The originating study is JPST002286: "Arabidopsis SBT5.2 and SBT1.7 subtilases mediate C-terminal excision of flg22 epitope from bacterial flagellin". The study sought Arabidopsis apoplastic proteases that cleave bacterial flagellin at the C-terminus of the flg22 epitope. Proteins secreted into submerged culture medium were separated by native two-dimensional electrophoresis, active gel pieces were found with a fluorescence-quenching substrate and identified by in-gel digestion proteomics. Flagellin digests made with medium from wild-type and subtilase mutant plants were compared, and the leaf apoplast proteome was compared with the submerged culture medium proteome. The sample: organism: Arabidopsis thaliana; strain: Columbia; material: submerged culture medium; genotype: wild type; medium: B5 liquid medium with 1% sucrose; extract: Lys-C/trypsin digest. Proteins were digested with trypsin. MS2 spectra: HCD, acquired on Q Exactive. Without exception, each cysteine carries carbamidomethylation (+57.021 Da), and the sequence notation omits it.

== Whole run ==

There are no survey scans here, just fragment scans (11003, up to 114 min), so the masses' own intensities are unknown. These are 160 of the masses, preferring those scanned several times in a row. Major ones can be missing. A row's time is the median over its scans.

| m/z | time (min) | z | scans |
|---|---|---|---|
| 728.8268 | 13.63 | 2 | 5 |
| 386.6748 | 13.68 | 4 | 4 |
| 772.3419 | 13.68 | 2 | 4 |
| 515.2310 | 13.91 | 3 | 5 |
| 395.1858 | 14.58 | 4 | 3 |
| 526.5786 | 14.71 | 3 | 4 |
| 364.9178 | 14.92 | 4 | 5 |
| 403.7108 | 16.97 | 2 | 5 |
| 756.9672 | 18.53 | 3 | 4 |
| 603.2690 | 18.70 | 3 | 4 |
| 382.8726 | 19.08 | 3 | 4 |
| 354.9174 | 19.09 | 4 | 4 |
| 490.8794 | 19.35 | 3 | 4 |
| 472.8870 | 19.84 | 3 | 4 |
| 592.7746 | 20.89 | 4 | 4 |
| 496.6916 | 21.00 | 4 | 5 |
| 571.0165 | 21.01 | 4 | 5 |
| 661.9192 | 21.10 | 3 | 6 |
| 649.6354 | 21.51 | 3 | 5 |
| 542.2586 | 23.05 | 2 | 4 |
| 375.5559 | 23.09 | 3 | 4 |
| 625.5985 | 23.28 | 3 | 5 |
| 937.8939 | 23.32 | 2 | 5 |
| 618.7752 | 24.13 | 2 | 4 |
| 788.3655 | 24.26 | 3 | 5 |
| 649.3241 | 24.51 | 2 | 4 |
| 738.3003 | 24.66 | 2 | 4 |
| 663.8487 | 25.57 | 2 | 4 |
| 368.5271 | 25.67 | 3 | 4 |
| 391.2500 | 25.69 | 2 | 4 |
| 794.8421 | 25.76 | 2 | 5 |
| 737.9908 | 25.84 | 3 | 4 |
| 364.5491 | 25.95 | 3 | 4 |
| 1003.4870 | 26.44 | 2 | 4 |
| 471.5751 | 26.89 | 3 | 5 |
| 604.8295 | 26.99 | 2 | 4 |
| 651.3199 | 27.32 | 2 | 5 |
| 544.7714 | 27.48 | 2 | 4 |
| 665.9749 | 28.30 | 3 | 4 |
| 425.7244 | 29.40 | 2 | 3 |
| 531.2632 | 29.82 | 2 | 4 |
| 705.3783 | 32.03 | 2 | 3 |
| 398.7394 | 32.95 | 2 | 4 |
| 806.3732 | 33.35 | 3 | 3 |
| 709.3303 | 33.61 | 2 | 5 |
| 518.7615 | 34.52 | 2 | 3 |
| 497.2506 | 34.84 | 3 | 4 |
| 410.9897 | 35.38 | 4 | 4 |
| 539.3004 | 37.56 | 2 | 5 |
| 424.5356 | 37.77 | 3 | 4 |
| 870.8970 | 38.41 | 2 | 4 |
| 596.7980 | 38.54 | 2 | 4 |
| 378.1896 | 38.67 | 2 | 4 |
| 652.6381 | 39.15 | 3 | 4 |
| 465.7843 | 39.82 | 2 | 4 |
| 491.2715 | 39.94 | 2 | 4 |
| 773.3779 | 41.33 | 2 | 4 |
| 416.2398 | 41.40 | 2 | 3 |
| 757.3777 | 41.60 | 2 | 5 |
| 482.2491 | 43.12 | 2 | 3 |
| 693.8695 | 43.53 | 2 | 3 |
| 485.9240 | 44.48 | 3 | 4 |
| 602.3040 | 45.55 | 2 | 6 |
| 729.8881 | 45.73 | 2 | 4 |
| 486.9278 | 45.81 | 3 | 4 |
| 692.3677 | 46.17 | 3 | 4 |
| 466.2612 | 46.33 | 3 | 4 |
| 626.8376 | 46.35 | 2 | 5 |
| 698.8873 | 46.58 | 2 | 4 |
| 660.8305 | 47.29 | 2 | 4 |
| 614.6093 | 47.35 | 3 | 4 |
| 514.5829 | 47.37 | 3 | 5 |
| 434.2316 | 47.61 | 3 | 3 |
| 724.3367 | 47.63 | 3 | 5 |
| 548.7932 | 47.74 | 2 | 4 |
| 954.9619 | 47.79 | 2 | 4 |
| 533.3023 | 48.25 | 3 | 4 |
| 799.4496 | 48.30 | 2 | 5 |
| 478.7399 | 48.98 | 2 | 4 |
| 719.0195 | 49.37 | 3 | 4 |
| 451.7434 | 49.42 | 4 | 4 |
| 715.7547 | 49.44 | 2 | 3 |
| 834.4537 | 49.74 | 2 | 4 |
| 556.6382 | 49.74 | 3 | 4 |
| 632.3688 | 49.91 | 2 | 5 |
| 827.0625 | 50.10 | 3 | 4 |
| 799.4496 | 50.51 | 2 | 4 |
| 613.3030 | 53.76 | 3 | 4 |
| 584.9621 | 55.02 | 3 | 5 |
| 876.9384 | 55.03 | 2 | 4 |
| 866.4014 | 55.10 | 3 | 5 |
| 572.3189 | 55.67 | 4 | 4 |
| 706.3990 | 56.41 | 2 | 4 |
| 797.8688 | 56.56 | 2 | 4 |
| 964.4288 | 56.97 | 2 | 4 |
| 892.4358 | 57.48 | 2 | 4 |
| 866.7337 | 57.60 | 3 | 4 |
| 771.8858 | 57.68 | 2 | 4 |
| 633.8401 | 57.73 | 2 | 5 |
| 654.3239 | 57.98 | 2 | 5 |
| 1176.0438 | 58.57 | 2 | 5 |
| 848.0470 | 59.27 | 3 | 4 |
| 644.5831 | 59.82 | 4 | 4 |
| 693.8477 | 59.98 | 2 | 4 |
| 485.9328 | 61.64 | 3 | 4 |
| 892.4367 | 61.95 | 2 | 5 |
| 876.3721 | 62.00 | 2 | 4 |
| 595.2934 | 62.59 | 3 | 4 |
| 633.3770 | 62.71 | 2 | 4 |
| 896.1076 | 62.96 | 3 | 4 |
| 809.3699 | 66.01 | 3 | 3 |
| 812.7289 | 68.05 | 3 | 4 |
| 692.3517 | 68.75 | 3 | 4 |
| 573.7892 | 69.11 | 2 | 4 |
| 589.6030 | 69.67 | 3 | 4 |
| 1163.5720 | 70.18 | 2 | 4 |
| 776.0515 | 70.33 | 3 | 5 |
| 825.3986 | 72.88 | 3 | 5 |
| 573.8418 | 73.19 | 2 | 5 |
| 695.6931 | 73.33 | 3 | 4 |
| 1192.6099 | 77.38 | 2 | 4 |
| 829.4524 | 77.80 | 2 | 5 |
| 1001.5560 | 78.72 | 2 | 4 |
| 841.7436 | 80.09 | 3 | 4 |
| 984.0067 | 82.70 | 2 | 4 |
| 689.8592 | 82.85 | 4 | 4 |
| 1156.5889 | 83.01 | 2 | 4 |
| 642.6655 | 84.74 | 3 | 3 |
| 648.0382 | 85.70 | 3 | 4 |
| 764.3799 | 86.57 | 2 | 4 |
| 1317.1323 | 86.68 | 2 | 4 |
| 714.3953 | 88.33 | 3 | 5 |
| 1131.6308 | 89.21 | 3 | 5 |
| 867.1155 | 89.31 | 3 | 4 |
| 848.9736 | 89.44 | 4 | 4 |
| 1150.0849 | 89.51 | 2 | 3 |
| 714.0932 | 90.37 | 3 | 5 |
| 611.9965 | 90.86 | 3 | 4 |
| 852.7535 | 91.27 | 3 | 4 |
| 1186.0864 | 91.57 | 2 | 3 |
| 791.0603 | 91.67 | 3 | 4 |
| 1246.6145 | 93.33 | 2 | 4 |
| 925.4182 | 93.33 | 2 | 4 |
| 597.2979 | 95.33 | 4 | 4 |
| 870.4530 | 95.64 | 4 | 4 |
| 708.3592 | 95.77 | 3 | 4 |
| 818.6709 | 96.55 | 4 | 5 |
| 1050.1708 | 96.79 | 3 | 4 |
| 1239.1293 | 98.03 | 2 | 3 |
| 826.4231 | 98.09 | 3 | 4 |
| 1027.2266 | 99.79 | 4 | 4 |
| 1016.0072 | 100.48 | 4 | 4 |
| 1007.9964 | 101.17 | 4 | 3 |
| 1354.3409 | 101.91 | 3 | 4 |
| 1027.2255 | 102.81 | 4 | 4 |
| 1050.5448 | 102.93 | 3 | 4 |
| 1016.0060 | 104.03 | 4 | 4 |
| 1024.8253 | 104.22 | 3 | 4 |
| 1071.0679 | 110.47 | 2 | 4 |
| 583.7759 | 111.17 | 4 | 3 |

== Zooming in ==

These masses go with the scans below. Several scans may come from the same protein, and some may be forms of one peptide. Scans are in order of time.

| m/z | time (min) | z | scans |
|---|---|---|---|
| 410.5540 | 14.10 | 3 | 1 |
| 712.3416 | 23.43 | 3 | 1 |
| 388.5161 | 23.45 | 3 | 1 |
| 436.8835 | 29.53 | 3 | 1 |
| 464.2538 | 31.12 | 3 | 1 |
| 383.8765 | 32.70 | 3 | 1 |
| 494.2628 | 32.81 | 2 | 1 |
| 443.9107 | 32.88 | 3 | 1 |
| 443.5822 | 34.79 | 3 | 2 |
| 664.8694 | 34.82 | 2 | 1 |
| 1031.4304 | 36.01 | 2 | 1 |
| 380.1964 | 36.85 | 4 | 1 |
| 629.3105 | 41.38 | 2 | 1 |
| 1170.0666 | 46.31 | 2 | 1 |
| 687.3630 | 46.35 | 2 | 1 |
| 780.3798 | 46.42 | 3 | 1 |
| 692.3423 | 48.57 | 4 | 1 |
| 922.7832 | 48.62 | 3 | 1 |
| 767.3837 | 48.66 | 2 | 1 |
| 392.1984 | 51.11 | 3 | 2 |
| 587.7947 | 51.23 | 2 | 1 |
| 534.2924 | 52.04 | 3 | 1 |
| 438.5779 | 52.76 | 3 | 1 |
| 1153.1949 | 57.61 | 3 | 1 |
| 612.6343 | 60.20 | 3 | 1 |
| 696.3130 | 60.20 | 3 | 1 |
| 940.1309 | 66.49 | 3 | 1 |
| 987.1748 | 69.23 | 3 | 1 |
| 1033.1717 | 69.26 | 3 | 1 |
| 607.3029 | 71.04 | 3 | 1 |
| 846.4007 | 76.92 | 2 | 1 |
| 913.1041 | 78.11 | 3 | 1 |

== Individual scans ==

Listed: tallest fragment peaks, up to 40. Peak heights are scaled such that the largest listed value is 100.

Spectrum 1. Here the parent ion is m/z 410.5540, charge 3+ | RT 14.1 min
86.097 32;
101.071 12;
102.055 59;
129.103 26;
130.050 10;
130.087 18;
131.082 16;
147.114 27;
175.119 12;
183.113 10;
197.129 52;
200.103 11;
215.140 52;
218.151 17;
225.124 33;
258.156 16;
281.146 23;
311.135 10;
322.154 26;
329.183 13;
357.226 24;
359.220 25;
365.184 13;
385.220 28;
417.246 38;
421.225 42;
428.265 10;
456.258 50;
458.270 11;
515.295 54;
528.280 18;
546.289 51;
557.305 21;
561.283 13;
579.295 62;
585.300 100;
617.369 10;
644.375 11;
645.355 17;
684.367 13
Plausible peptides:
* RVEAEVEAQAK | 0.99
Source protein: Outer membrane porin OprF (oprF, Q883Q1, Pseudomonas syringae)
Peak assignments:
101.071 imm(Q)
102.055 imm(E)
129.103 y(1)-18
130.087 y(1)-17
147.114 y(1)
218.151 y(2)
329.183 y(3)-17
357.226 a(3)
385.220 b(3)
417.246 y(4)
428.265 a(4)
456.258 b(4)
528.280 y(5)-18
546.289 y(5)
557.305 a(5)
585.300 b(5)
645.355 y(6)
684.367 b(6)

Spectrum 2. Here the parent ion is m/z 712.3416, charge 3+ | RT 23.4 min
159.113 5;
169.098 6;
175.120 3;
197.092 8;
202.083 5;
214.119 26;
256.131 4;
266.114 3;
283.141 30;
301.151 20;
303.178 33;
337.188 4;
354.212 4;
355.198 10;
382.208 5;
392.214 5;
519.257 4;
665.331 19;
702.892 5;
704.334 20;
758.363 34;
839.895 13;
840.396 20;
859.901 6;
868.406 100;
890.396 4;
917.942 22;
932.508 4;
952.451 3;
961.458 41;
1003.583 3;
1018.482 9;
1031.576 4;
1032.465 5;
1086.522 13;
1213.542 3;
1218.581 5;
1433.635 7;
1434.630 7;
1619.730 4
Plausible peptides:
* VNSVGYGESRPVADNATDAGR | 0.99
Source protein: Outer membrane porin OprF (oprF, Q883Q1, Pseudomonas syringae)
Peak assignments:
175.120 y(1)
197.092 b(2)-17
202.083 int NS
214.119 b(2)
283.141 b(3)-18
301.151 b(3)
303.178 y(3)
382.208 b(4)-18
519.257 y(5)
665.331 y(13)^2+
704.334 y(7)
758.363 y(15)^2+
839.895 y(16)^2+
840.396 y(16)^2+ 13C
859.901 y(17)-17^2+
868.406 y(17)^2+
890.396 y(9)
917.942 y(18)^2+
952.451 b(19)^2+
961.458 y(19)^2+
1018.482 y(20)^2+
1086.522 y(11)

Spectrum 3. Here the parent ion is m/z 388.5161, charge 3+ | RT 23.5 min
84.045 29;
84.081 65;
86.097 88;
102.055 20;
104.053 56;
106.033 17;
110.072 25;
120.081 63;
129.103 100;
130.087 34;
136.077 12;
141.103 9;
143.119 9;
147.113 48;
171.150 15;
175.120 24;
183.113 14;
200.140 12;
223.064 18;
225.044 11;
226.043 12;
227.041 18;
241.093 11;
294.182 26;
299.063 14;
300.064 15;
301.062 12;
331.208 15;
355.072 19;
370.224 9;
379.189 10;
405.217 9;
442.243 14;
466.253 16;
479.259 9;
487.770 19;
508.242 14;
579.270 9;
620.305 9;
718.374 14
Plausible peptides:
* MQFHDCVVK | 0.90
Source protein: Peroxidase 8 (PER8, Q9LNL0, Arabidopsis thaliana)
Peak assignments:
84.045 imm(Q-17)
84.081 imm(K-17)
104.053 imm(M)
110.072 imm(H)
120.081 imm(F)
129.103 y(1)-18
130.087 y(1)-17
147.113 y(1)
379.189 y(6)^2+
508.242 y(8)-17^2+
620.305 y(5)

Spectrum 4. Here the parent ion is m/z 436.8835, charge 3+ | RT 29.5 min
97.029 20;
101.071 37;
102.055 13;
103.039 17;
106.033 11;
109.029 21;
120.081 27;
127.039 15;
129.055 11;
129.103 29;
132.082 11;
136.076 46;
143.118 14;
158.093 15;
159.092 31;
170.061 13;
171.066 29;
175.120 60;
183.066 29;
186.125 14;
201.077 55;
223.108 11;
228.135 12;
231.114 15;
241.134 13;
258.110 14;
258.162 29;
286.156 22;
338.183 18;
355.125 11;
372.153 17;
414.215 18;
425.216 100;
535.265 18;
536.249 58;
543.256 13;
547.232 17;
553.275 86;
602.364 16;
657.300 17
Plausible peptides:
* WVQENVQSYR | 0.99
Source protein: Glucan endo-1,3-beta-glucosidase, acidic isoform (BG2, P33157, Arabidopsis thaliana)
Peak assignments:
101.071 imm(Q)
102.055 imm(E)
136.076 imm(Y)
158.093 y(1)-17
159.092 imm(W)
175.120 y(1)
228.135 int VQ
258.110 int QE
258.162 a(2)
286.156 b(2)
338.183 y(2)
372.153 int QEN
414.215 b(3)
425.216 y(3)
535.265 y(4)-18
536.249 y(4)-17
543.256 b(4)
553.275 y(4)
657.300 b(5)

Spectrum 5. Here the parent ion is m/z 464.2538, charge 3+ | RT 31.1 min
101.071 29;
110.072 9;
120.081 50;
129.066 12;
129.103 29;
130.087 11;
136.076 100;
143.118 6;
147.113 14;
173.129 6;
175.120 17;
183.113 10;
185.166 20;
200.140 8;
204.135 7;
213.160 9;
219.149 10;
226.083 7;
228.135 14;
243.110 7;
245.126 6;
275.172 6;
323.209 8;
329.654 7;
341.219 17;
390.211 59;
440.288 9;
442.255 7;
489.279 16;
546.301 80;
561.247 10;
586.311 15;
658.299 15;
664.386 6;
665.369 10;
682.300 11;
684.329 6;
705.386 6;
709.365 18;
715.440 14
Plausible peptides:
* QVLVNQYGVGASR | 0.99
Source protein: Outer membrane porin OprF (oprF, Q883Q1, Pseudomonas syringae)
Peak assignments:
101.071 a(1)
129.066 int GA
136.076 imm(Y)
175.120 y(1)
185.166 int VL-28
200.140 a(2)
213.160 int VL
228.135 b(2)
243.110 int NQ
245.126 y(2)-17
323.209 b(3)-18
341.219 b(3)
390.211 y(4)
440.288 b(4)
489.279 y(5)
546.301 y(6)
664.386 b(6)-18
665.369 b(6)-17
709.365 y(7)

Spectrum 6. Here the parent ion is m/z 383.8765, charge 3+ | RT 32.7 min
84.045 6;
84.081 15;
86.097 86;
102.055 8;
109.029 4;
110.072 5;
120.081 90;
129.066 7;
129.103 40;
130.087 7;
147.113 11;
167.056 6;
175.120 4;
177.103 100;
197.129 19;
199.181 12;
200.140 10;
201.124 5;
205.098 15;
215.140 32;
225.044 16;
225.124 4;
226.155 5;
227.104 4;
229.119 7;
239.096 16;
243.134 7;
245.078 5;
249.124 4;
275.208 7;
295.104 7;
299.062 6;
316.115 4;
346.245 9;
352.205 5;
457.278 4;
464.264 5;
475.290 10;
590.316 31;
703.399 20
Plausible peptides:
* GFEIIDEAKK | 0.99
Source protein: Peroxidase 8 (PER8, Q9LNL0, Arabidopsis thaliana)
Peak assignments:
84.045 imm(E-18)
84.081 imm(K-17)
86.097 imm(L/I)
102.055 imm(E)
120.081 imm(F)
129.103 y(1)-18
130.087 y(1)-17
147.113 y(1)
177.103 a(2)
200.140 int AK
201.124 int ID-28
205.098 b(2)
215.140 int EI-28
225.124 int EI-18
229.119 int ID
243.134 int EI
245.078 int DE
275.208 y(2)
316.115 int DEA
346.245 y(3)
352.205 y(6)^2+
457.278 y(4)-18
464.264 y(8)-18^2+
475.290 y(4)
590.316 y(5)
703.399 y(6)

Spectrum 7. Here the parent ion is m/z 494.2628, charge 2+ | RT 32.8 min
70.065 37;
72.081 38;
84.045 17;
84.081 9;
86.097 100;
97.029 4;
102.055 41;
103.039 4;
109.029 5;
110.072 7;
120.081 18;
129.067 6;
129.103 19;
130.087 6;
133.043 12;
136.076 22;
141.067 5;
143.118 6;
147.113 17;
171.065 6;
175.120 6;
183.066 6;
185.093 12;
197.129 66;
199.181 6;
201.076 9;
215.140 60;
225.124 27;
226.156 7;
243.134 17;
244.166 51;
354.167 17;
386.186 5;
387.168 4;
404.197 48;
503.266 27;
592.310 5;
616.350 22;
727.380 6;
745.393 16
Plausible peptides:
* ELELVCPK | 0.98
Source protein: Peroxidase 8 (PER8, Q9LNL0, Arabidopsis thaliana)
Peak assignments:
70.065 imm(P)
72.081 imm(V)
84.045 imm(E-18)
84.081 imm(K-17)
86.097 imm(L/I)
102.055 a(1)
129.103 y(1)-18
130.087 y(1)-17
133.043 imm(C(cam))
147.113 y(1)
215.140 a(2)
225.124 b(2)-18
226.156 y(2)-18
243.134 b(2)
244.166 y(2)
354.167 b(3)-18
386.186 y(3)-18
387.168 y(3)-17
404.197 y(3)
503.266 y(4)
616.350 y(5)
727.380 y(6)-18
745.393 y(6)

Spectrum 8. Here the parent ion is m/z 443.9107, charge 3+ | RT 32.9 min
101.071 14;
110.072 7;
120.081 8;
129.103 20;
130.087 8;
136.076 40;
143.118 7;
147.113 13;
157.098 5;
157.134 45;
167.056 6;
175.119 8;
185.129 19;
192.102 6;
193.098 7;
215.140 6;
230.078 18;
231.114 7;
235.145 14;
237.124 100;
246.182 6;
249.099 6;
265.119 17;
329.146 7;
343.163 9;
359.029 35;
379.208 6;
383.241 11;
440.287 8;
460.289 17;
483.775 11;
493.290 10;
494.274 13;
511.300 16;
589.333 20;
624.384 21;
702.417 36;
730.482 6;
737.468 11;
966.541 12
Plausible peptides:
* TYVN[Deamidated]NLIQHVK | 0.55
* TYVNN[Deamidated]LIQHVK | 0.45
Source protein: Glucan endo-1,3-beta-glucosidase, acidic isoform (BG2, P33157, Arabidopsis thaliana)
Peak assignments, assuming the first:
101.071 imm(Q)
110.072 imm(H)
129.103 y(1)-18
130.087 y(1)-17
136.076 imm(Y)
147.113 y(1)
230.078 int N[Deamidated]N
237.124 a(2)
246.182 y(2)
265.119 b(2)
329.146 int VN[Deamidated]N
343.163 int N[Deamidated]NL
379.208 int IQH
383.241 y(3)
483.775 y(8)^2+
493.290 y(4)-18
494.274 y(4)-17
511.300 y(4)
624.384 y(5)
737.468 y(6)
966.541 y(8)

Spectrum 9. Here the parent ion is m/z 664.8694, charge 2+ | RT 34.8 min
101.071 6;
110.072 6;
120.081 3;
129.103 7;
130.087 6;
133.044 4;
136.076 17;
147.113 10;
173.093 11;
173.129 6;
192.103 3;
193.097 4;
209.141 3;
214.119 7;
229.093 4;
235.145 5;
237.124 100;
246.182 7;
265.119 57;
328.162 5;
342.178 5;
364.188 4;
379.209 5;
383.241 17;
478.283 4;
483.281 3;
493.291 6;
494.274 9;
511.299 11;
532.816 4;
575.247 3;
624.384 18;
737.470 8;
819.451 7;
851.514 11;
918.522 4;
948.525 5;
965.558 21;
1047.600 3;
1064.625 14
Plausible peptides:
* TYVNNLIQHVK | 0.99
Source protein: Glucan endo-1,3-beta-glucosidase, acidic isoform (BG2, P33157, Arabidopsis thaliana)
Peak assignments:
101.071 imm(Q)
110.072 imm(H)
129.103 y(1)-18
130.087 y(1)-17
136.076 imm(Y)
147.113 y(1)
214.119 int VN
229.093 int NN
237.124 a(2)
246.182 y(2)
265.119 b(2)
328.162 int VNN
342.178 int NNL
364.188 b(3)
379.209 int IQH
383.241 y(3)
483.281 y(8)^2+
493.291 y(4)-18
494.274 y(4)-17
511.299 y(4)
532.816 y(9)^2+
575.247 b(5)-17
624.384 y(5)
737.470 y(6)
851.514 y(7)
948.525 y(8)-17
965.558 y(8)
1047.600 y(9)-17
1064.625 y(9)

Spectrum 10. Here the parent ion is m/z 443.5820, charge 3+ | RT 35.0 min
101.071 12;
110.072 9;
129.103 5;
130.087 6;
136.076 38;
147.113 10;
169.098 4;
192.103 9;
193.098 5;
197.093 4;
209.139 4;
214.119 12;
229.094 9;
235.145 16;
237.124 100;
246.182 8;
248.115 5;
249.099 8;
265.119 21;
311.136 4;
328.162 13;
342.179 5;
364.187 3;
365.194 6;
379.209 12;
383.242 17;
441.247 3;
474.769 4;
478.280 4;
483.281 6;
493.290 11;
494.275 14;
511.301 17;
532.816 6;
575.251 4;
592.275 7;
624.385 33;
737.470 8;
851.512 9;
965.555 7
The same neutral mass as scan 9, at another charge and at about the same time. Recurring here: scan 9's y(3), y(4), y(5), y(6), y(7), y(8), y(8)^2+ and y(9)^2+.
Plausible peptides:
* TYVNNLIQHVK | 0.99
Source protein: Glucan endo-1,3-beta-glucosidase, acidic isoform (BG2, P33157, Arabidopsis thaliana)
Peak assignments:
101.071 imm(Q)
110.072 imm(H)
129.103 y(1)-18
130.087 y(1)-17
136.076 imm(Y)
147.113 y(1)
214.119 int VN
229.094 int NN
237.124 a(2)
246.182 y(2)
265.119 b(2)
328.162 int VNN
342.179 int NNL
364.187 b(3)
365.194 int QHV
379.209 int IQH
383.242 y(3)
441.247 int VNNL
474.769 y(8)-17^2+
478.280 int IQHV
483.281 y(8)^2+
493.290 y(4)-18
494.275 y(4)-17
511.301 y(4)
532.816 y(9)^2+
575.251 b(5)-17
592.275 b(5)
624.385 y(5)
737.470 y(6)
851.512 y(7)
965.555 y(8)

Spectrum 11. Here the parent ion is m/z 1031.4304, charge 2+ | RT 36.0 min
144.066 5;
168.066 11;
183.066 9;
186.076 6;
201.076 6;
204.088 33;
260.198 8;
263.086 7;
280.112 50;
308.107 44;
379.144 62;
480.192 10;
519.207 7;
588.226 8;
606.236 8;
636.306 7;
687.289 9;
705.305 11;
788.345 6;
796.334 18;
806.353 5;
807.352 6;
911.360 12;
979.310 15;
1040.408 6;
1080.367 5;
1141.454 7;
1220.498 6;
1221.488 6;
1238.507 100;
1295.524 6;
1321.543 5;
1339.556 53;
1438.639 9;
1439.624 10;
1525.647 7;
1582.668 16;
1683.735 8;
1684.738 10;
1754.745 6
Plausible peptides:
* CFATGSVTPTEDCCTDLK | 0.99
Source protein: Non-specific lipid transfer protein GPI-anchored 28 (LTPG28, Q1G3I0, Arabidopsis thaliana)
Peak assignments:
260.198 y(2)
280.112 a(2)
308.107 b(2)
379.144 b(3)
480.192 b(4)
519.207 b(5)-18
606.236 b(6)-18
636.306 y(5)
705.305 b(7)-18
796.334 y(6)
806.353 b(8)-18
911.360 y(7)
1040.408 y(8)
1141.454 y(9)
1220.498 y(10)-18
1221.488 y(10)-17
1238.507 y(10)
1321.543 y(11)-18
1339.556 y(11)
1438.639 y(12)
1525.647 y(13)
1582.668 y(14)
1683.735 y(15)
1684.738 y(15) 13C
1754.745 y(16)

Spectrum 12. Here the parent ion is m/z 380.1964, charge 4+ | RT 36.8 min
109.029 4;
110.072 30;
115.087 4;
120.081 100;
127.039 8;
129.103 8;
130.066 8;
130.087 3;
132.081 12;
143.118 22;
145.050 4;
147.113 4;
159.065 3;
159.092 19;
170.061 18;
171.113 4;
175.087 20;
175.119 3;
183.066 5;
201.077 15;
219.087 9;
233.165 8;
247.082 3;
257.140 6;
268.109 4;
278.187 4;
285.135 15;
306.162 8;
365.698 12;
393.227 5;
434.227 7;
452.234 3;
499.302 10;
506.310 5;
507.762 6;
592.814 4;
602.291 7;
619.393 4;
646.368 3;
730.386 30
Plausible peptides:
* FWGLFHPDRQSK | 0.90
Source protein: Glucan endo-1,3-beta-glucosidase, acidic isoform (BG2, P33157, Arabidopsis thaliana)
Peak assignments:
110.072 imm(H)
120.081 imm(F)
129.103 y(1)-18
130.087 y(1)-17
143.118 int GL-28
147.113 y(1)
159.092 imm(W)
171.113 int GL
257.140 int FH-28
285.135 int FH
306.162 a(2)
365.698 y(6)^2+
434.227 y(7)^2+
507.762 y(8)^2+
592.814 y(10)^2+
730.386 y(6)

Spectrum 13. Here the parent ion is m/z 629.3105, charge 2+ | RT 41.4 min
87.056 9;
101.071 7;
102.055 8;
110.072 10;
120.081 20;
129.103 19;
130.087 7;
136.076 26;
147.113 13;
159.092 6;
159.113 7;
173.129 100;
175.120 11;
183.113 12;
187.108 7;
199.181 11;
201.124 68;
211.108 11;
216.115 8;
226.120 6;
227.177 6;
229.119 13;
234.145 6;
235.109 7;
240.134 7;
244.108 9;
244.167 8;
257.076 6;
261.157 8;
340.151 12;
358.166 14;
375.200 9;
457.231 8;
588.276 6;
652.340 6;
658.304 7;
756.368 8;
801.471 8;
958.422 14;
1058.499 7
Plausible peptides:
* SIVSDFAYNNK | 0.99
Source protein: Peroxidase 8 (PER8, Q9LNL0, Arabidopsis thaliana)
Peak assignments:
87.056 imm(N)
120.081 imm(F)
129.103 y(1)-18
130.087 y(1)-17
136.076 imm(Y)
147.113 y(1)
159.113 int VS-28
173.129 a(2)
183.113 b(2)-18
187.108 int VS
201.124 b(2)
235.109 int AY
261.157 y(2)
375.200 y(3)
756.368 y(6)
958.422 y(8)

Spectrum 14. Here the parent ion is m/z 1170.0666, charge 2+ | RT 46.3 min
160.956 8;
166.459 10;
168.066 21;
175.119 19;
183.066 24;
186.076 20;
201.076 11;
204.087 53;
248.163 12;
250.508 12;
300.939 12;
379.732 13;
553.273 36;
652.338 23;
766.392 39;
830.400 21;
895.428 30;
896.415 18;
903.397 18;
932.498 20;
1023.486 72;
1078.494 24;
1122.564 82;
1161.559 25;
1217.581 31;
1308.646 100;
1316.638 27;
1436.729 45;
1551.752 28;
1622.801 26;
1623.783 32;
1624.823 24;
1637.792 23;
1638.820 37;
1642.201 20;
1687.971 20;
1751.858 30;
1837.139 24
Against scan 4, the neutral mass is about 1030.49 Da heavier. The peaks in common include that scan's y(1) and y(4). Moved by the same mass: that scan's b(2) to 1316.638 (b(12) here).
Plausible peptides:
* LASSQTEADKWVQENVQSYR | 0.99
Source protein: Glucan endo-1,3-beta-glucosidase, acidic isoform (BG2, P33157, Arabidopsis thaliana)
Peak assignments:
175.119 y(1)
553.273 y(4)
652.338 y(5)
766.392 y(6)
895.428 y(7)
903.397 b(9)
1023.486 y(8)
1122.564 y(9)
1161.559 p-17^2+
1217.581 b(11)
1308.646 y(10)
1316.638 b(12)
1436.729 y(11)
1551.752 y(12)
1622.801 y(13)
1751.858 y(14)

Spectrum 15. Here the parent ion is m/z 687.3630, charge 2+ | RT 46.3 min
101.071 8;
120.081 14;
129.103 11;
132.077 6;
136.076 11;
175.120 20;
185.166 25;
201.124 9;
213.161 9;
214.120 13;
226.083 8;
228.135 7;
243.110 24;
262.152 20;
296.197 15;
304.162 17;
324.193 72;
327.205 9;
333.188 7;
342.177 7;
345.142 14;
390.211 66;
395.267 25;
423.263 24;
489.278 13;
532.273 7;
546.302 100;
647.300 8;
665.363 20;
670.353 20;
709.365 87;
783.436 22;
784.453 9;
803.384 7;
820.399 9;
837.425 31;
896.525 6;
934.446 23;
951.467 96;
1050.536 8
Against scan 5, the neutral mass is about 17.03 Da lighter. Recurring here: that scan's y(1), y(4), y(5), y(6) and y(7). Moved by the same mass: that scan's b(3) to 324.193, b(4) to 423.263.
Plausible peptides:
* [Gln->pyro-Glu]-QVLVNQYGVGASR | 0.99
Source protein: Outer membrane porin OprF (oprF, Q883Q1, Pseudomonas syringae)
Peak assignments:
101.071 imm(Q)
136.076 imm(Y)
175.120 y(1)
185.166 int VL-28
213.161 int VL
214.120 int VN
228.135 int VGA
243.110 int NQ
262.152 y(2)
296.197 a(3)
324.193 b(3)
327.205 int LVN
333.188 y(3)
342.177 int VNQ
390.211 y(4)
395.267 a(4)
423.263 b(4)
489.278 y(5)
546.302 y(6)
665.363 b(6)
709.365 y(7)
820.399 y(8)-17
837.425 y(8)
934.446 y(9)-17
951.467 y(9)
1050.536 y(10)

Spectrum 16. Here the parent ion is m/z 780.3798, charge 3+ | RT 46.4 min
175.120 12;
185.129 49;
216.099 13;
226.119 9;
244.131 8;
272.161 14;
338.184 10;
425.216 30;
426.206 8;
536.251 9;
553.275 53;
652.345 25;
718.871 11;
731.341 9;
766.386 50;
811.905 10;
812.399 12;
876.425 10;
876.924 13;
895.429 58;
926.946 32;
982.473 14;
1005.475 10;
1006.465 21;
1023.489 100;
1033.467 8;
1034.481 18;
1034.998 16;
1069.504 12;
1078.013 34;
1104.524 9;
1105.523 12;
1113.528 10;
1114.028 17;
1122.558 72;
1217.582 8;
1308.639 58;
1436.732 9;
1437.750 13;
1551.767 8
The same neutral mass as scan 14, at another charge and at about the same time. Recurring here: that scan's y(5), y(6), y(7), y(8), y(9), y(10), y(11) and y(12).
Plausible peptides:
* LASSQTEADKWVQENVQSYR | 0.99
Source protein: Glucan endo-1,3-beta-glucosidase, acidic isoform (BG2, P33157, Arabidopsis thaliana)
Peak assignments:
175.120 y(1)
185.129 b(2)
216.099 int SQ
244.131 int DK
272.161 b(3)
338.184 y(2)
425.216 y(3)
536.251 y(4)-17
553.275 y(4)
652.345 y(5)
718.871 y(11)^2+
766.386 y(6)
811.905 y(13)^2+
812.399 y(13)^2+ 13C
876.425 y(14)^2+
876.924 y(14)^2+ 13C
895.429 y(7)
926.946 y(15)^2+
982.473 y(16)-17^2+
1005.475 y(8)-18
1006.465 y(8)-17
1023.489 y(8)
1069.504 y(18)-17^2+
1078.013 y(18)^2+
1105.523 y(9)-17
1113.528 y(19)^2+
1114.028 y(19)^2+ 13C
1122.558 y(9)
1217.582 b(11)
1308.639 y(10)
1436.732 y(11)
1551.767 y(12)

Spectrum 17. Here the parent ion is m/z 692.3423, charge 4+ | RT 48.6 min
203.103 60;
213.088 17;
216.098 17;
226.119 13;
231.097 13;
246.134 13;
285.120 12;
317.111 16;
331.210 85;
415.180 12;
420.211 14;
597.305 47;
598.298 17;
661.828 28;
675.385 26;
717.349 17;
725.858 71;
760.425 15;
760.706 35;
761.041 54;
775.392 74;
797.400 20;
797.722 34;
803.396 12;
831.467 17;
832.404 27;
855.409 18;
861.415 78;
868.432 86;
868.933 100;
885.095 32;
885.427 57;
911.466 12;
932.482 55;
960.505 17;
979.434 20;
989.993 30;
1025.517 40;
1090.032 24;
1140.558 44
Relative to scan 16, this peptide measures about 427.22 Da heavier. Moved by the same mass, divided by the ion's charge: that scan's y(11)^2+ to 932.482 (y(15)^2+ here), y(13)^2+ to 1025.517 (y(17)^2+ here), y(14)^2+ to 1090.032 (y(18)^2+ here), y(15)^2+ to 1140.558 (y(19)^2+ here).
Plausible peptides:
* LASSQTEADKWVQENVQSYRDGVR | 0.99
Source protein: Glucan endo-1,3-beta-glucosidase, acidic isoform (BG2, P33157, Arabidopsis thaliana)
Peak assignments:
203.103 int TE-28
213.088 int TE-18
216.098 int SQ
231.097 int TE
331.210 y(3)
597.305 y(10)^2+
661.828 y(11)^2+
717.349 b(7)
725.858 y(12)^2+
760.706 y(19)^3+
761.041 y(19)^3+ 13C
775.392 y(13)^2+
803.396 y(20)^3+
832.404 y(21)^3+
861.415 y(22)^3+
868.432 y(14)^2+
868.933 y(14)^2+ 13C
885.095 y(23)^3+
885.427 b(16)-17^2+
932.482 y(15)^2+
989.993 y(16)^2+
1025.517 y(17)^2+
1090.032 y(18)^2+
1140.558 y(19)^2+

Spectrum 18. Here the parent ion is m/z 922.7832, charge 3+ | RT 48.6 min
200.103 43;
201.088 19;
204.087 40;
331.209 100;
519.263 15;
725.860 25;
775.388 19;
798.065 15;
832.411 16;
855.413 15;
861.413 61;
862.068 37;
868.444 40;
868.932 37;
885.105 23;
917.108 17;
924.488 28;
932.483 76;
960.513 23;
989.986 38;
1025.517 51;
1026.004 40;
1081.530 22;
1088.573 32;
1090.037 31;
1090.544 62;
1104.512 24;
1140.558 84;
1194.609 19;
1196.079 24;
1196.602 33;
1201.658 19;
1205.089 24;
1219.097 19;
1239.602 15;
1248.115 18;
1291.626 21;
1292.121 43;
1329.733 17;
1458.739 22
The same neutral mass as scan 17, at another charge and at about the same time. Shared peaks include scan 17's y(14)^2+, y(15)^2+, y(16)^2+, y(17)^2+, y(18)^2+, y(19)^2+, y(21)^3+ and y(22)^3+.
Plausible peptides:
* LASSQTEADKWVQENVQSYRDGVR | 0.90
Source protein: Glucan endo-1,3-beta-glucosidase, acidic isoform (BG2, P33157, Arabidopsis thaliana)
Peak assignments:
201.088 int EA
331.209 y(3)
725.860 y(12)^2+
775.388 y(13)^2+
832.411 y(21)^3+
861.413 y(22)^3+
868.444 y(14)^2+
917.108 p-17^3+
932.483 y(15)^2+
989.986 y(16)^2+
1025.517 y(17)^2+
1081.530 y(18)-17^2+
1090.037 y(18)^2+
1090.544 y(18)^2+ 13C
1140.558 y(19)^2+
1196.079 y(20)-17^2+
1239.602 y(21)-17^2+
1248.115 y(21)^2+
1291.626 y(22)^2+
1292.121 y(22)^2+ 13C

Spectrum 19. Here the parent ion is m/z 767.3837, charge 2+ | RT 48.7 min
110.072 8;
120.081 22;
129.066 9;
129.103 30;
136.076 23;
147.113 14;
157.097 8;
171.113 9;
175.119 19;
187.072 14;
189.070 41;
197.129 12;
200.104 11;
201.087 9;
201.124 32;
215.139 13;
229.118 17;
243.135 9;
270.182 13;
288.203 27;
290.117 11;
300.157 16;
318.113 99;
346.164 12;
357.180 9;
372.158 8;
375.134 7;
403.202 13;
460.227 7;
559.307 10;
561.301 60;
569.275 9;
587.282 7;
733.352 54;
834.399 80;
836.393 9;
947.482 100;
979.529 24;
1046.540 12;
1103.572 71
Plausible peptides:
* MGEIGVLTGDSGEIR | 0.99
Source protein: Peroxidase 8 (PER8, Q9LNL0, Arabidopsis thaliana)
Peak assignments:
129.103 int GV-28
157.097 int GV
171.113 int IG
175.119 y(1)
187.072 int GE
189.070 b(2)
197.129 int LT-18
215.139 int LT
243.135 int EI
270.182 int IGV
288.203 y(2)
290.117 a(3)
300.157 int GEI
318.113 b(3)
357.180 int GEIG
561.301 y(5)
569.275 b(6)-18
587.282 b(6)
733.352 y(7)
834.399 y(8)
947.482 y(9)
1103.572 y(11)

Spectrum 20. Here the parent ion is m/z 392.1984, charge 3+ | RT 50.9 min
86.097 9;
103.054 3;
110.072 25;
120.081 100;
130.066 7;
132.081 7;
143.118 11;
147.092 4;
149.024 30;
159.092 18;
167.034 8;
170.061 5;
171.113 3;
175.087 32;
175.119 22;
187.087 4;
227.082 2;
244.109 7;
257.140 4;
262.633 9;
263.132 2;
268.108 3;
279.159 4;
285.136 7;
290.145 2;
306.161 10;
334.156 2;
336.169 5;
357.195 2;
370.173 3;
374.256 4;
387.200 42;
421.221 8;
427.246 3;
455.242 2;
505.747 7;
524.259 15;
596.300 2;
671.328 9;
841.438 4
Against scan 12, the neutral mass is about 343.18 Da lighter. Shifted by that mass, divided by the ion's charge: that scan's y(6) to 387.200 (y(3) here), y(7)^2+ to 262.633 (y(4)^2+ here), y(8)^2+ to 336.169 (y(5)^2+ here), y(10)^2+ to 421.221 (y(7)^2+ here).
Plausible peptides:
* FWGLFHPDR | 0.99
Source protein: Glucan endo-1,3-beta-glucosidase, acidic isoform (BG2, P33157, Arabidopsis thaliana)
Peak assignments:
86.097 imm(L/I)
110.072 imm(H)
120.081 imm(F)
143.118 int GL-28
159.092 imm(W)
171.113 int GL
175.119 y(1)
244.109 int WG
257.140 int FH-28
262.633 y(4)^2+
285.136 int FH
290.145 y(2)
306.161 a(2)
334.156 b(2)
336.169 y(5)^2+
357.195 int WGL
370.173 y(3)-17
387.200 y(3)
421.221 y(7)^2+
455.242 int GLFH
505.747 y(8)-17^2+
524.259 y(4)
671.328 y(5)
841.438 y(7)

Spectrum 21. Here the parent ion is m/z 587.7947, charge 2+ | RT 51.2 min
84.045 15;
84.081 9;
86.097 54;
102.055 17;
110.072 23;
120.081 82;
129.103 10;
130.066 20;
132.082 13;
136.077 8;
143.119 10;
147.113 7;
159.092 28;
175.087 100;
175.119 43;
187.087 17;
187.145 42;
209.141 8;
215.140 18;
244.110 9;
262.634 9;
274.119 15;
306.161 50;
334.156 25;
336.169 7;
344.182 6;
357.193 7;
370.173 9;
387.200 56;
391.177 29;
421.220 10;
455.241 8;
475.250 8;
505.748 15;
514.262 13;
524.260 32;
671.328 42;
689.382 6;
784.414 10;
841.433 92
The same neutral mass as scan 20, at another charge and at about the same time. The peaks in common include that scan's y(1), y(3), y(4), y(4)^2+, y(5), y(5)^2+, y(7) and y(7)^2+.
Plausible peptides:
* FWGLFHPDR | 0.99
Source protein: Glucan endo-1,3-beta-glucosidase, acidic isoform (BG2, P33157, Arabidopsis thaliana)
Peak assignments:
86.097 imm(L/I)
110.072 imm(H)
120.081 imm(F)
159.092 imm(W)
175.119 y(1)
244.110 int WG
262.634 y(4)^2+
306.161 a(2)
334.156 b(2)
336.169 y(5)^2+
357.193 int WGL
370.173 y(3)-17
387.200 y(3)
391.177 b(3)
421.220 y(7)^2+
455.241 int GLFH
505.748 y(8)-17^2+
514.262 y(8)^2+
524.260 y(4)
671.328 y(5)
784.414 y(6)
841.433 y(7)

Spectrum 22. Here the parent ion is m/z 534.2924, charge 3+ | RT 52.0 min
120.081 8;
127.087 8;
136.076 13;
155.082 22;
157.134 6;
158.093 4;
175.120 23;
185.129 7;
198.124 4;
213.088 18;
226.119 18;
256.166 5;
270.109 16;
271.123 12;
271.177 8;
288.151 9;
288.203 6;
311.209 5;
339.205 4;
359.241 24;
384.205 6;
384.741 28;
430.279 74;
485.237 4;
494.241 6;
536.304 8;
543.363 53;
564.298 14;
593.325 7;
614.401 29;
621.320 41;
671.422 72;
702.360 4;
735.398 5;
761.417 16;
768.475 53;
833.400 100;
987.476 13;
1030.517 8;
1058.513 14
Plausible peptides:
* MRLYGPDPGALAALR | 0.99
Source protein: Glucan endo-1,3-beta-glucosidase, acidic isoform (BG2, P33157, Arabidopsis thaliana)
Peak assignments:
127.087 int GP-28
136.076 imm(Y)
155.082 int GP
157.134 int AL-28
158.093 y(1)-17
175.120 y(1)
185.129 int AL
213.088 int PD
226.119 int PGA
256.166 int ALA
270.109 int GPD
271.123 b(2)-17
271.177 y(2)-17
288.151 b(2)
288.203 y(2)
339.205 int PGAL
359.241 y(3)
384.205 b(3)-17
384.741 y(8)^2+
430.279 y(4)
485.237 b(9)-18^2+
494.241 b(9)^2+
536.304 a(4)
543.363 y(5)
564.298 b(4)
593.325 a(5)
614.401 y(6)
621.320 b(5)
671.422 y(7)
768.475 y(8)
833.400 b(7)
987.476 b(9)
1030.517 a(10)
1058.513 b(10)

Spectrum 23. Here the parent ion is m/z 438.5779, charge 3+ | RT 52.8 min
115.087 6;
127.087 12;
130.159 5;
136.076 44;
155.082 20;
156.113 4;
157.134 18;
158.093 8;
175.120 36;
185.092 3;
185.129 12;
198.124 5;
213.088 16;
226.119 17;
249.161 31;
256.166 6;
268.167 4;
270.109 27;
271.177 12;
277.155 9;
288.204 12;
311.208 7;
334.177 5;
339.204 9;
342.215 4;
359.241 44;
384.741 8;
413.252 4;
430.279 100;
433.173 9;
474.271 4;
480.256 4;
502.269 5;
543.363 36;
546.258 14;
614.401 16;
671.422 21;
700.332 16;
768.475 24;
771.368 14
Against scan 22, the neutral mass is about 287.14 Da lighter. Recurring here: that scan's y(2), y(3), y(4), y(5), y(6), y(7), y(8) and y(8)^2+. Shifted by that mass: scan 22's b(4) to 277.155 (b(2) here), b(5) to 334.177 (b(3) here), b(7) to 546.258 (b(5) here), b(9) to 700.332 (b(7) here), b(10) to 771.368 (b(8) here).
Plausible peptides:
* LYGPDPGALAALR | 0.99
Source protein: Glucan endo-1,3-beta-glucosidase, acidic isoform (BG2, P33157, Arabidopsis thaliana)
Peak assignments:
127.087 int GP-28
136.076 imm(Y)
155.082 int GP
157.134 int AL-28
158.093 y(1)-17
175.120 y(1)
185.092 int PD-28
185.129 int AL
213.088 int PD
226.119 int PGA
249.161 a(2)
256.166 int ALA
270.109 int GPD
271.177 y(2)-17
277.155 b(2)
288.204 y(2)
334.177 b(3)
339.204 int PGAL
342.215 y(3)-17
359.241 y(3)
384.741 y(8)^2+
413.252 y(4)-17
430.279 y(4)
433.173 int YGPD
543.363 y(5)
546.258 b(5)
614.401 y(6)
671.422 y(7)
700.332 b(7)
768.475 y(8)
771.368 b(8)

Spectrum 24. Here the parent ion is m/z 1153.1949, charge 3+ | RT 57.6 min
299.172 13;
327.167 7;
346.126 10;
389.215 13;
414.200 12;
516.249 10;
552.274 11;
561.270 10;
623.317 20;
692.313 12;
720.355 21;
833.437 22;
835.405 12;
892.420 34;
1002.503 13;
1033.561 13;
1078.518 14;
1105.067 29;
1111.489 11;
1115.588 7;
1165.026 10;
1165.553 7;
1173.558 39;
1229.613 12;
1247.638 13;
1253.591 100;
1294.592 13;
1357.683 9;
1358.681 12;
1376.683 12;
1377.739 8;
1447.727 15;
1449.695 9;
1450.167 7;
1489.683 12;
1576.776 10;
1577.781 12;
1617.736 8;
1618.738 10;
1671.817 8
Plausible peptides:
* NLADFMQQYPQTTTTVEGHTDSVGPDAYNQK picked at isotope +1 | 0.90
Source protein: Outer membrane porin OprF (oprF, Q883Q1, Pseudomonas syringae)
Peak assignments:
299.172 b(3)
327.167 int PQT
389.215 y(3)
414.200 b(4)
552.274 y(4)
561.270 b(5)
623.317 y(5)
692.313 b(6)
835.405 y(7)
892.420 y(8)
1078.518 y(10)
1111.489 b(9)
1165.026 y(22)-17^2+
1173.558 y(22)^2+
1294.592 y(12)
1617.736 y(15)
1618.738 y(15) 13C

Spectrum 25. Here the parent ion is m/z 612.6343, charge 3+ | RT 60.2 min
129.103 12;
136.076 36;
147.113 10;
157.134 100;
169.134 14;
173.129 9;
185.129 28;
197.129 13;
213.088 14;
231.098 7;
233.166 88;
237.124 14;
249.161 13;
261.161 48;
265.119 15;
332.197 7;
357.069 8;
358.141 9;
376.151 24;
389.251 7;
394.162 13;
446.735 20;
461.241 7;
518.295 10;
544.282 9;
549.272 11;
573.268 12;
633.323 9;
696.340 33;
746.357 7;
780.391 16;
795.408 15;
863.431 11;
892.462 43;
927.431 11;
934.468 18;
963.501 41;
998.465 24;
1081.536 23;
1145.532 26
Plausible peptides:
* AIETYIFAM[Oxidation]FDENKK | 0.99
Source protein: Glucan endo-1,3-beta-glucosidase, acidic isoform (BG2, P33157, Arabidopsis thaliana)
Peak assignments:
129.103 y(1)-18
136.076 imm(Y)
147.113 y(1)
157.134 a(2)
185.129 b(2)
376.151 int ETY-18
389.251 y(3)
394.162 int ETY
518.295 y(4)
573.268 y(9)^2+
633.323 y(5)
780.391 y(6)
863.431 y(7)-64
927.431 y(7)
934.468 y(8)-64
998.465 y(8)
1081.536 y(9)-64
1145.532 y(9)
Likely co-fragmented peptide: FIAPVFAEMAK [z=2] - b(2) 261.161, b(3) 332.197, y(5) 549.272, y(6) 696.340, y(7) 795.408, y(8) 892.462, y(9) 963.501

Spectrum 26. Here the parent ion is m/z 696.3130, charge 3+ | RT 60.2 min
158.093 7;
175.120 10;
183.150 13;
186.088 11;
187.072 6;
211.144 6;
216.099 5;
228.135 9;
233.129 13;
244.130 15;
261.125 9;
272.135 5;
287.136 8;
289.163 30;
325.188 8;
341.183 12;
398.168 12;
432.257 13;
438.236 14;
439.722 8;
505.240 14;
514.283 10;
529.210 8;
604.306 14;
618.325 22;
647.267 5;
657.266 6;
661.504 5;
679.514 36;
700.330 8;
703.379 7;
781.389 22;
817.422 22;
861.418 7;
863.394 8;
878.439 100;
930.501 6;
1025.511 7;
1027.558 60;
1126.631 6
Plausible peptides:
* ETGQMQLNCFPYLTDNR | 0.90
Source protein: Non-specific lipid transfer protein GPI-anchored 17 (LTPG17, Q8GYS8, Arabidopsis thaliana)
Peak assignments:
158.093 y(1)-17
175.120 y(1)
186.088 int GQ
228.135 int LN
233.129 int PY-28
261.125 int PY
272.135 y(2)-17
287.136 int TGQ
289.163 y(2)
398.168 b(4)-18
439.722 y(7)^2+
505.240 y(4)
529.210 b(5)-18
618.325 y(5)
657.266 b(6)-18
781.389 y(6)
861.418 y(7)-17
878.439 y(7)
1025.511 y(8)

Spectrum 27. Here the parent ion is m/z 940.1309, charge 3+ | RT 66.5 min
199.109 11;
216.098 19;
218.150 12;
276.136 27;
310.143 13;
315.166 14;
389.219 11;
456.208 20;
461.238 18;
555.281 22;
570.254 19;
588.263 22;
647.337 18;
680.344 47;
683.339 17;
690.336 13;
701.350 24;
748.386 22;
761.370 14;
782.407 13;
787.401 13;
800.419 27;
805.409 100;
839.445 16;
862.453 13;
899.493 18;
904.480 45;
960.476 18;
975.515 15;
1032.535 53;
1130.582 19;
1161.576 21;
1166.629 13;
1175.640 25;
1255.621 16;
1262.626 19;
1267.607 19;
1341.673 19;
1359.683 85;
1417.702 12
Plausible peptides:
* SGGGSLEIVVSETGWPTEGAVGTSVENAK | 0.99
Source protein: Glucan endo-1,3-beta-glucosidase, acidic isoform (BG2, P33157, Arabidopsis thaliana)
Peak assignments:
199.109 int PT
218.150 y(2)
315.166 y(3)-17
456.208 int PTEGA
461.238 y(4)
555.281 int PTEGAV
570.254 b(7)-18
588.263 b(7)
647.337 y(6)
680.344 y(14)^2+
683.339 b(8)-18
701.350 b(8)
748.386 y(7)
782.407 b(9)-18
787.401 y(8)-18
800.419 b(9)
805.409 y(8)
899.493 b(10)
904.480 y(9)
975.515 y(10)
1032.535 y(11)
1161.576 y(12)
1255.621 b(14)-18
1262.626 y(13)
1341.673 y(14)-18
1359.683 y(14)

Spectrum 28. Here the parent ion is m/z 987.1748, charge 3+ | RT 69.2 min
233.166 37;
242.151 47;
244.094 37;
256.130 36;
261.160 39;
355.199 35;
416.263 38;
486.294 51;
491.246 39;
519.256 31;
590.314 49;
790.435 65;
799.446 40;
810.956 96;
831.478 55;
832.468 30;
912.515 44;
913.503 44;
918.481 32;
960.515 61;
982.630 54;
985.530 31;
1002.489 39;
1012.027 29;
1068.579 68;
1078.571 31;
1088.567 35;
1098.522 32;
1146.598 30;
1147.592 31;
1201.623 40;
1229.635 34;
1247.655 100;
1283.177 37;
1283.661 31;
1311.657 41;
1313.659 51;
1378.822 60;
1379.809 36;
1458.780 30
Plausible peptides:
* KIEELSVANESLADNVTDLQSIVQESK | 0.90
Source protein: Putative WEB family protein At1g65010, chloroplastic (At1g65010, F4I8B9, Arabidopsis thaliana)
Peak assignments:
491.246 y(4)
590.314 y(5)
790.435 y(7)
799.446 b(7)
918.481 y(8)
1146.598 y(10)
1147.592 y(10) 13C
1229.635 y(11)-18
1247.655 y(11)

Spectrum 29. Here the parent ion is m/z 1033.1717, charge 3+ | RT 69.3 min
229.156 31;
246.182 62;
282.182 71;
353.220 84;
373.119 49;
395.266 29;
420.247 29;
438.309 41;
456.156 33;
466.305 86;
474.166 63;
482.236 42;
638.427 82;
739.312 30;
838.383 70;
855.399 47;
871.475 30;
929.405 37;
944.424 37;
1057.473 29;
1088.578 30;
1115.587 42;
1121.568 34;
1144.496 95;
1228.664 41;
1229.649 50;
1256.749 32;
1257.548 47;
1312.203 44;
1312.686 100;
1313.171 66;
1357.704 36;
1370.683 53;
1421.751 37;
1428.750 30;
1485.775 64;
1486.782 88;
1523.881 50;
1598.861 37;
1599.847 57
Plausible peptides:
* CPDTPANVTVDADGCPAVAEVVRVELDVK picked at isotope +1 | 0.55
* anything else | 0.45
Source protein: Outer membrane porin OprF (oprF, Q883Q1, Pseudomonas syringae), if the peptide is right
Peak assignments:
229.156 y(2)-17
246.182 y(2)
373.119 b(3)
456.156 b(4)-18
474.166 b(4)
1121.568 y(21)^2+
1523.881 y(14)

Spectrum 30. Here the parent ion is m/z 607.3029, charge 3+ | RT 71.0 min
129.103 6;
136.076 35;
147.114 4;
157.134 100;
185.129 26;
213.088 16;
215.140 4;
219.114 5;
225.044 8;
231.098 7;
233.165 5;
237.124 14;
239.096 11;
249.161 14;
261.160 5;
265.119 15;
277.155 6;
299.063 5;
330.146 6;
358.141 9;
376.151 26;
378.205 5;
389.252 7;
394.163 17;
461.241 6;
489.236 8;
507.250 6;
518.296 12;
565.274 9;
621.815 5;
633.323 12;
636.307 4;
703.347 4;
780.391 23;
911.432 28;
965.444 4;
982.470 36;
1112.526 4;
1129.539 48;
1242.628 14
Relative to scan 25, this peptide measures about 15.99 Da lighter. Recurring here: scan 25's b(2), y(1), y(3), y(4), y(5) and y(6). Moved by the same mass, divided by the ion's charge: scan 25's y(7) to 911.432, y(8) to 982.470, y(9) to 1129.539, y(9)^2+ to 565.274.
Plausible peptides:
* AIETYIFAMFDENKK | 0.99
Source protein: Glucan endo-1,3-beta-glucosidase, acidic isoform (BG2, P33157, Arabidopsis thaliana)
Peak assignments:
129.103 y(1)-18
136.076 imm(Y)
147.114 y(1)
157.134 a(2)
185.129 b(2)
213.088 int ET-18
219.114 int FA
231.098 int ET
233.165 int IF-28
237.124 int TY-28
249.161 int YI-28
261.160 int IF
265.119 int TY
277.155 int YI
376.151 int ETY-18
378.205 int TYI
389.252 y(3)
394.163 int ETY
507.250 int IETY
518.296 y(4)
565.274 y(9)^2+
621.815 y(10)^2+
633.323 y(5)
703.347 y(11)^2+
780.391 y(6)
911.432 y(7)
965.444 y(8)-17
982.470 y(8)
1129.539 y(9)
1242.628 y(10)

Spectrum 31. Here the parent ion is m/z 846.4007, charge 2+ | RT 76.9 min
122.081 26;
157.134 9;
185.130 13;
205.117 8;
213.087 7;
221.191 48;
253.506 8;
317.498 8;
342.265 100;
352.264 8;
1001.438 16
Plausible peptides:
* AIETYIFAMFDENK | 0.60
* anything else | 0.40
Source protein: Glucan endo-1,3-beta-glucosidase, acidic isoform (BG2, P33157, Arabidopsis thaliana), if the peptide is right
Peak assignments:
157.134 a(2)
185.130 b(2)
1001.438 y(8)

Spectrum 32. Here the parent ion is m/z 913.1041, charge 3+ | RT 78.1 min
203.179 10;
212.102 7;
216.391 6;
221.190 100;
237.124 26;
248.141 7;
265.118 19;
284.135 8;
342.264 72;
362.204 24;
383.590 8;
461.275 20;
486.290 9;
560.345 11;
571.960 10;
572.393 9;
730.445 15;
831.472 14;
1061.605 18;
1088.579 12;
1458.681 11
Plausible peptides:
* TYVDCFCQFINNGGPSFGIVVSQK | 0.90
Source protein: Non-specific lipid transfer protein GPI-anchored 17 (LTPG17, Q8GYS8, Arabidopsis thaliana)
Peak assignments:
212.102 int GGP
237.124 a(2)
265.118 b(2)
362.204 y(3)
461.275 y(4)
560.345 y(5)
730.445 y(7)
1061.605 y(10)

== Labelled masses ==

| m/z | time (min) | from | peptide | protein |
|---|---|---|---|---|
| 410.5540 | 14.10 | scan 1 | RVEAEVEAQAK | oprF |
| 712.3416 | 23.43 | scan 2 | VNSVGYGESRPVADNATDAGR | oprF |
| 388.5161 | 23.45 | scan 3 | MQFHDCVVK | PER8 |
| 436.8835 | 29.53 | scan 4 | WVQENVQSYR | BG2 |
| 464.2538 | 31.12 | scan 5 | QVLVNQYGVGASR | oprF |
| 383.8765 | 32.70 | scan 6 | GFEIIDEAKK | PER8 |
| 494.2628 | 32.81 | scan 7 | ELELVCPK | PER8 |
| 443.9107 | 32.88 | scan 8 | TYVN[Deamidated]NLIQHVK (site uncertain) | BG2 |
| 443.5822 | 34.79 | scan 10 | TYVNNLIQHVK | BG2 |
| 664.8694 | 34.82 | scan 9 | TYVNNLIQHVK | BG2 |
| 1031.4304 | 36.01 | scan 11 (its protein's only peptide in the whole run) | CFATGSVTPTEDCCTDLK | LTPG28 (rests on one peptide) |
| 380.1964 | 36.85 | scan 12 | FWGLFHPDRQSK | BG2 |
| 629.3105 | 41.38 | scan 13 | SIVSDFAYNNK | PER8 |
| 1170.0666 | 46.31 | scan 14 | LASSQTEADKWVQENVQSYR | BG2 |
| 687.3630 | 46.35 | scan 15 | [Gln->pyro-Glu]-QVLVNQYGVGASR | oprF |
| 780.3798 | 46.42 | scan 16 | LASSQTEADKWVQENVQSYR | BG2 |
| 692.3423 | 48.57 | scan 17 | LASSQTEADKWVQENVQSYRDGVR | BG2 |
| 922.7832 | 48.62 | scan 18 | LASSQTEADKWVQENVQSYRDGVR | BG2 |
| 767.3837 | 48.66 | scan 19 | MGEIGVLTGDSGEIR | PER8 |
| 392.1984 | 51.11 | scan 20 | FWGLFHPDR | BG2 |
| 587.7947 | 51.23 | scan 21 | FWGLFHPDR | BG2 |
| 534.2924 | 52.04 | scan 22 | MRLYGPDPGALAALR | BG2 |
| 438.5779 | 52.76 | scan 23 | LYGPDPGALAALR | BG2 |
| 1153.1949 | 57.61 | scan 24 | NLADFMQQYPQTTTTVEGHTDSVGPDAYNQK picked at isotope +1 | oprF |
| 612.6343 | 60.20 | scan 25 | AIETYIFAM[Oxidation]FDENKK | BG2 |
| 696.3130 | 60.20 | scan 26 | ETGQMQLNCFPYLTDNR | LTPG17 |
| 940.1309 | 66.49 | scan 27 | SGGGSLEIVVSETGWPTEGAVGTSVENAK | BG2 |
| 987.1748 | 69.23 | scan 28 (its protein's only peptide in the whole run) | KIEELSVANESLADNVTDLQSIVQESK | At1g65010 (rests on one peptide) |
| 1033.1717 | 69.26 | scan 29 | CPDTPANVTVDADGCPAVAEVVRVELDVK picked at isotope +1 (uncertain) | oprF, if the peptide is right |
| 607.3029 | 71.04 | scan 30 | AIETYIFAMFDENKK | BG2 |
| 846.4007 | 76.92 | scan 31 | AIETYIFAMFDENK (uncertain) | BG2, if the peptide is right |
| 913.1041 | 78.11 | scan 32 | TYVDCFCQFINNGGPSFGIVVSQK | LTPG17 |

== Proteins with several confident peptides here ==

- Scans 1, 2, 5, 15 and 24: 4 peptides of Outer membrane porin OprF (oprF, Q883Q1, Pseudomonas syringae). These scans cover residues 255-285, 296-329 and 334-344 of its 344 residues. Scan 29 may belong here too.
- Scans 3, 6, 7, 13 and 19: 5 peptides of Peroxidase 8 (PER8, Q9LNL0, Arabidopsis thaliana). These scans cover residues 59-67, 95-112, 265-275 and 288-302 of its 310 residues.
- Scans 4, 8, 9, 10, 12, 14, 16, 17, 18, 20, 21, 22, 23, 25, 27 and 30: 10 peptides of Glucan endo-1,3-beta-glucosidase, acidic isoform (BG2, P33157, Arabidopsis thaliana). These scans cover residues 61-75, 93-116, 252-291, 301-315 and 322-333 of its 339 residues. Scan 31 may belong here too.
- Scans 26 and 32: 2 peptides of Non-specific lipid transfer protein GPI-anchored 17 (LTPG17, Q8GYS8, Arabidopsis thaliana). These scans cover residues 34-50 and 68-91 of its 116 residues.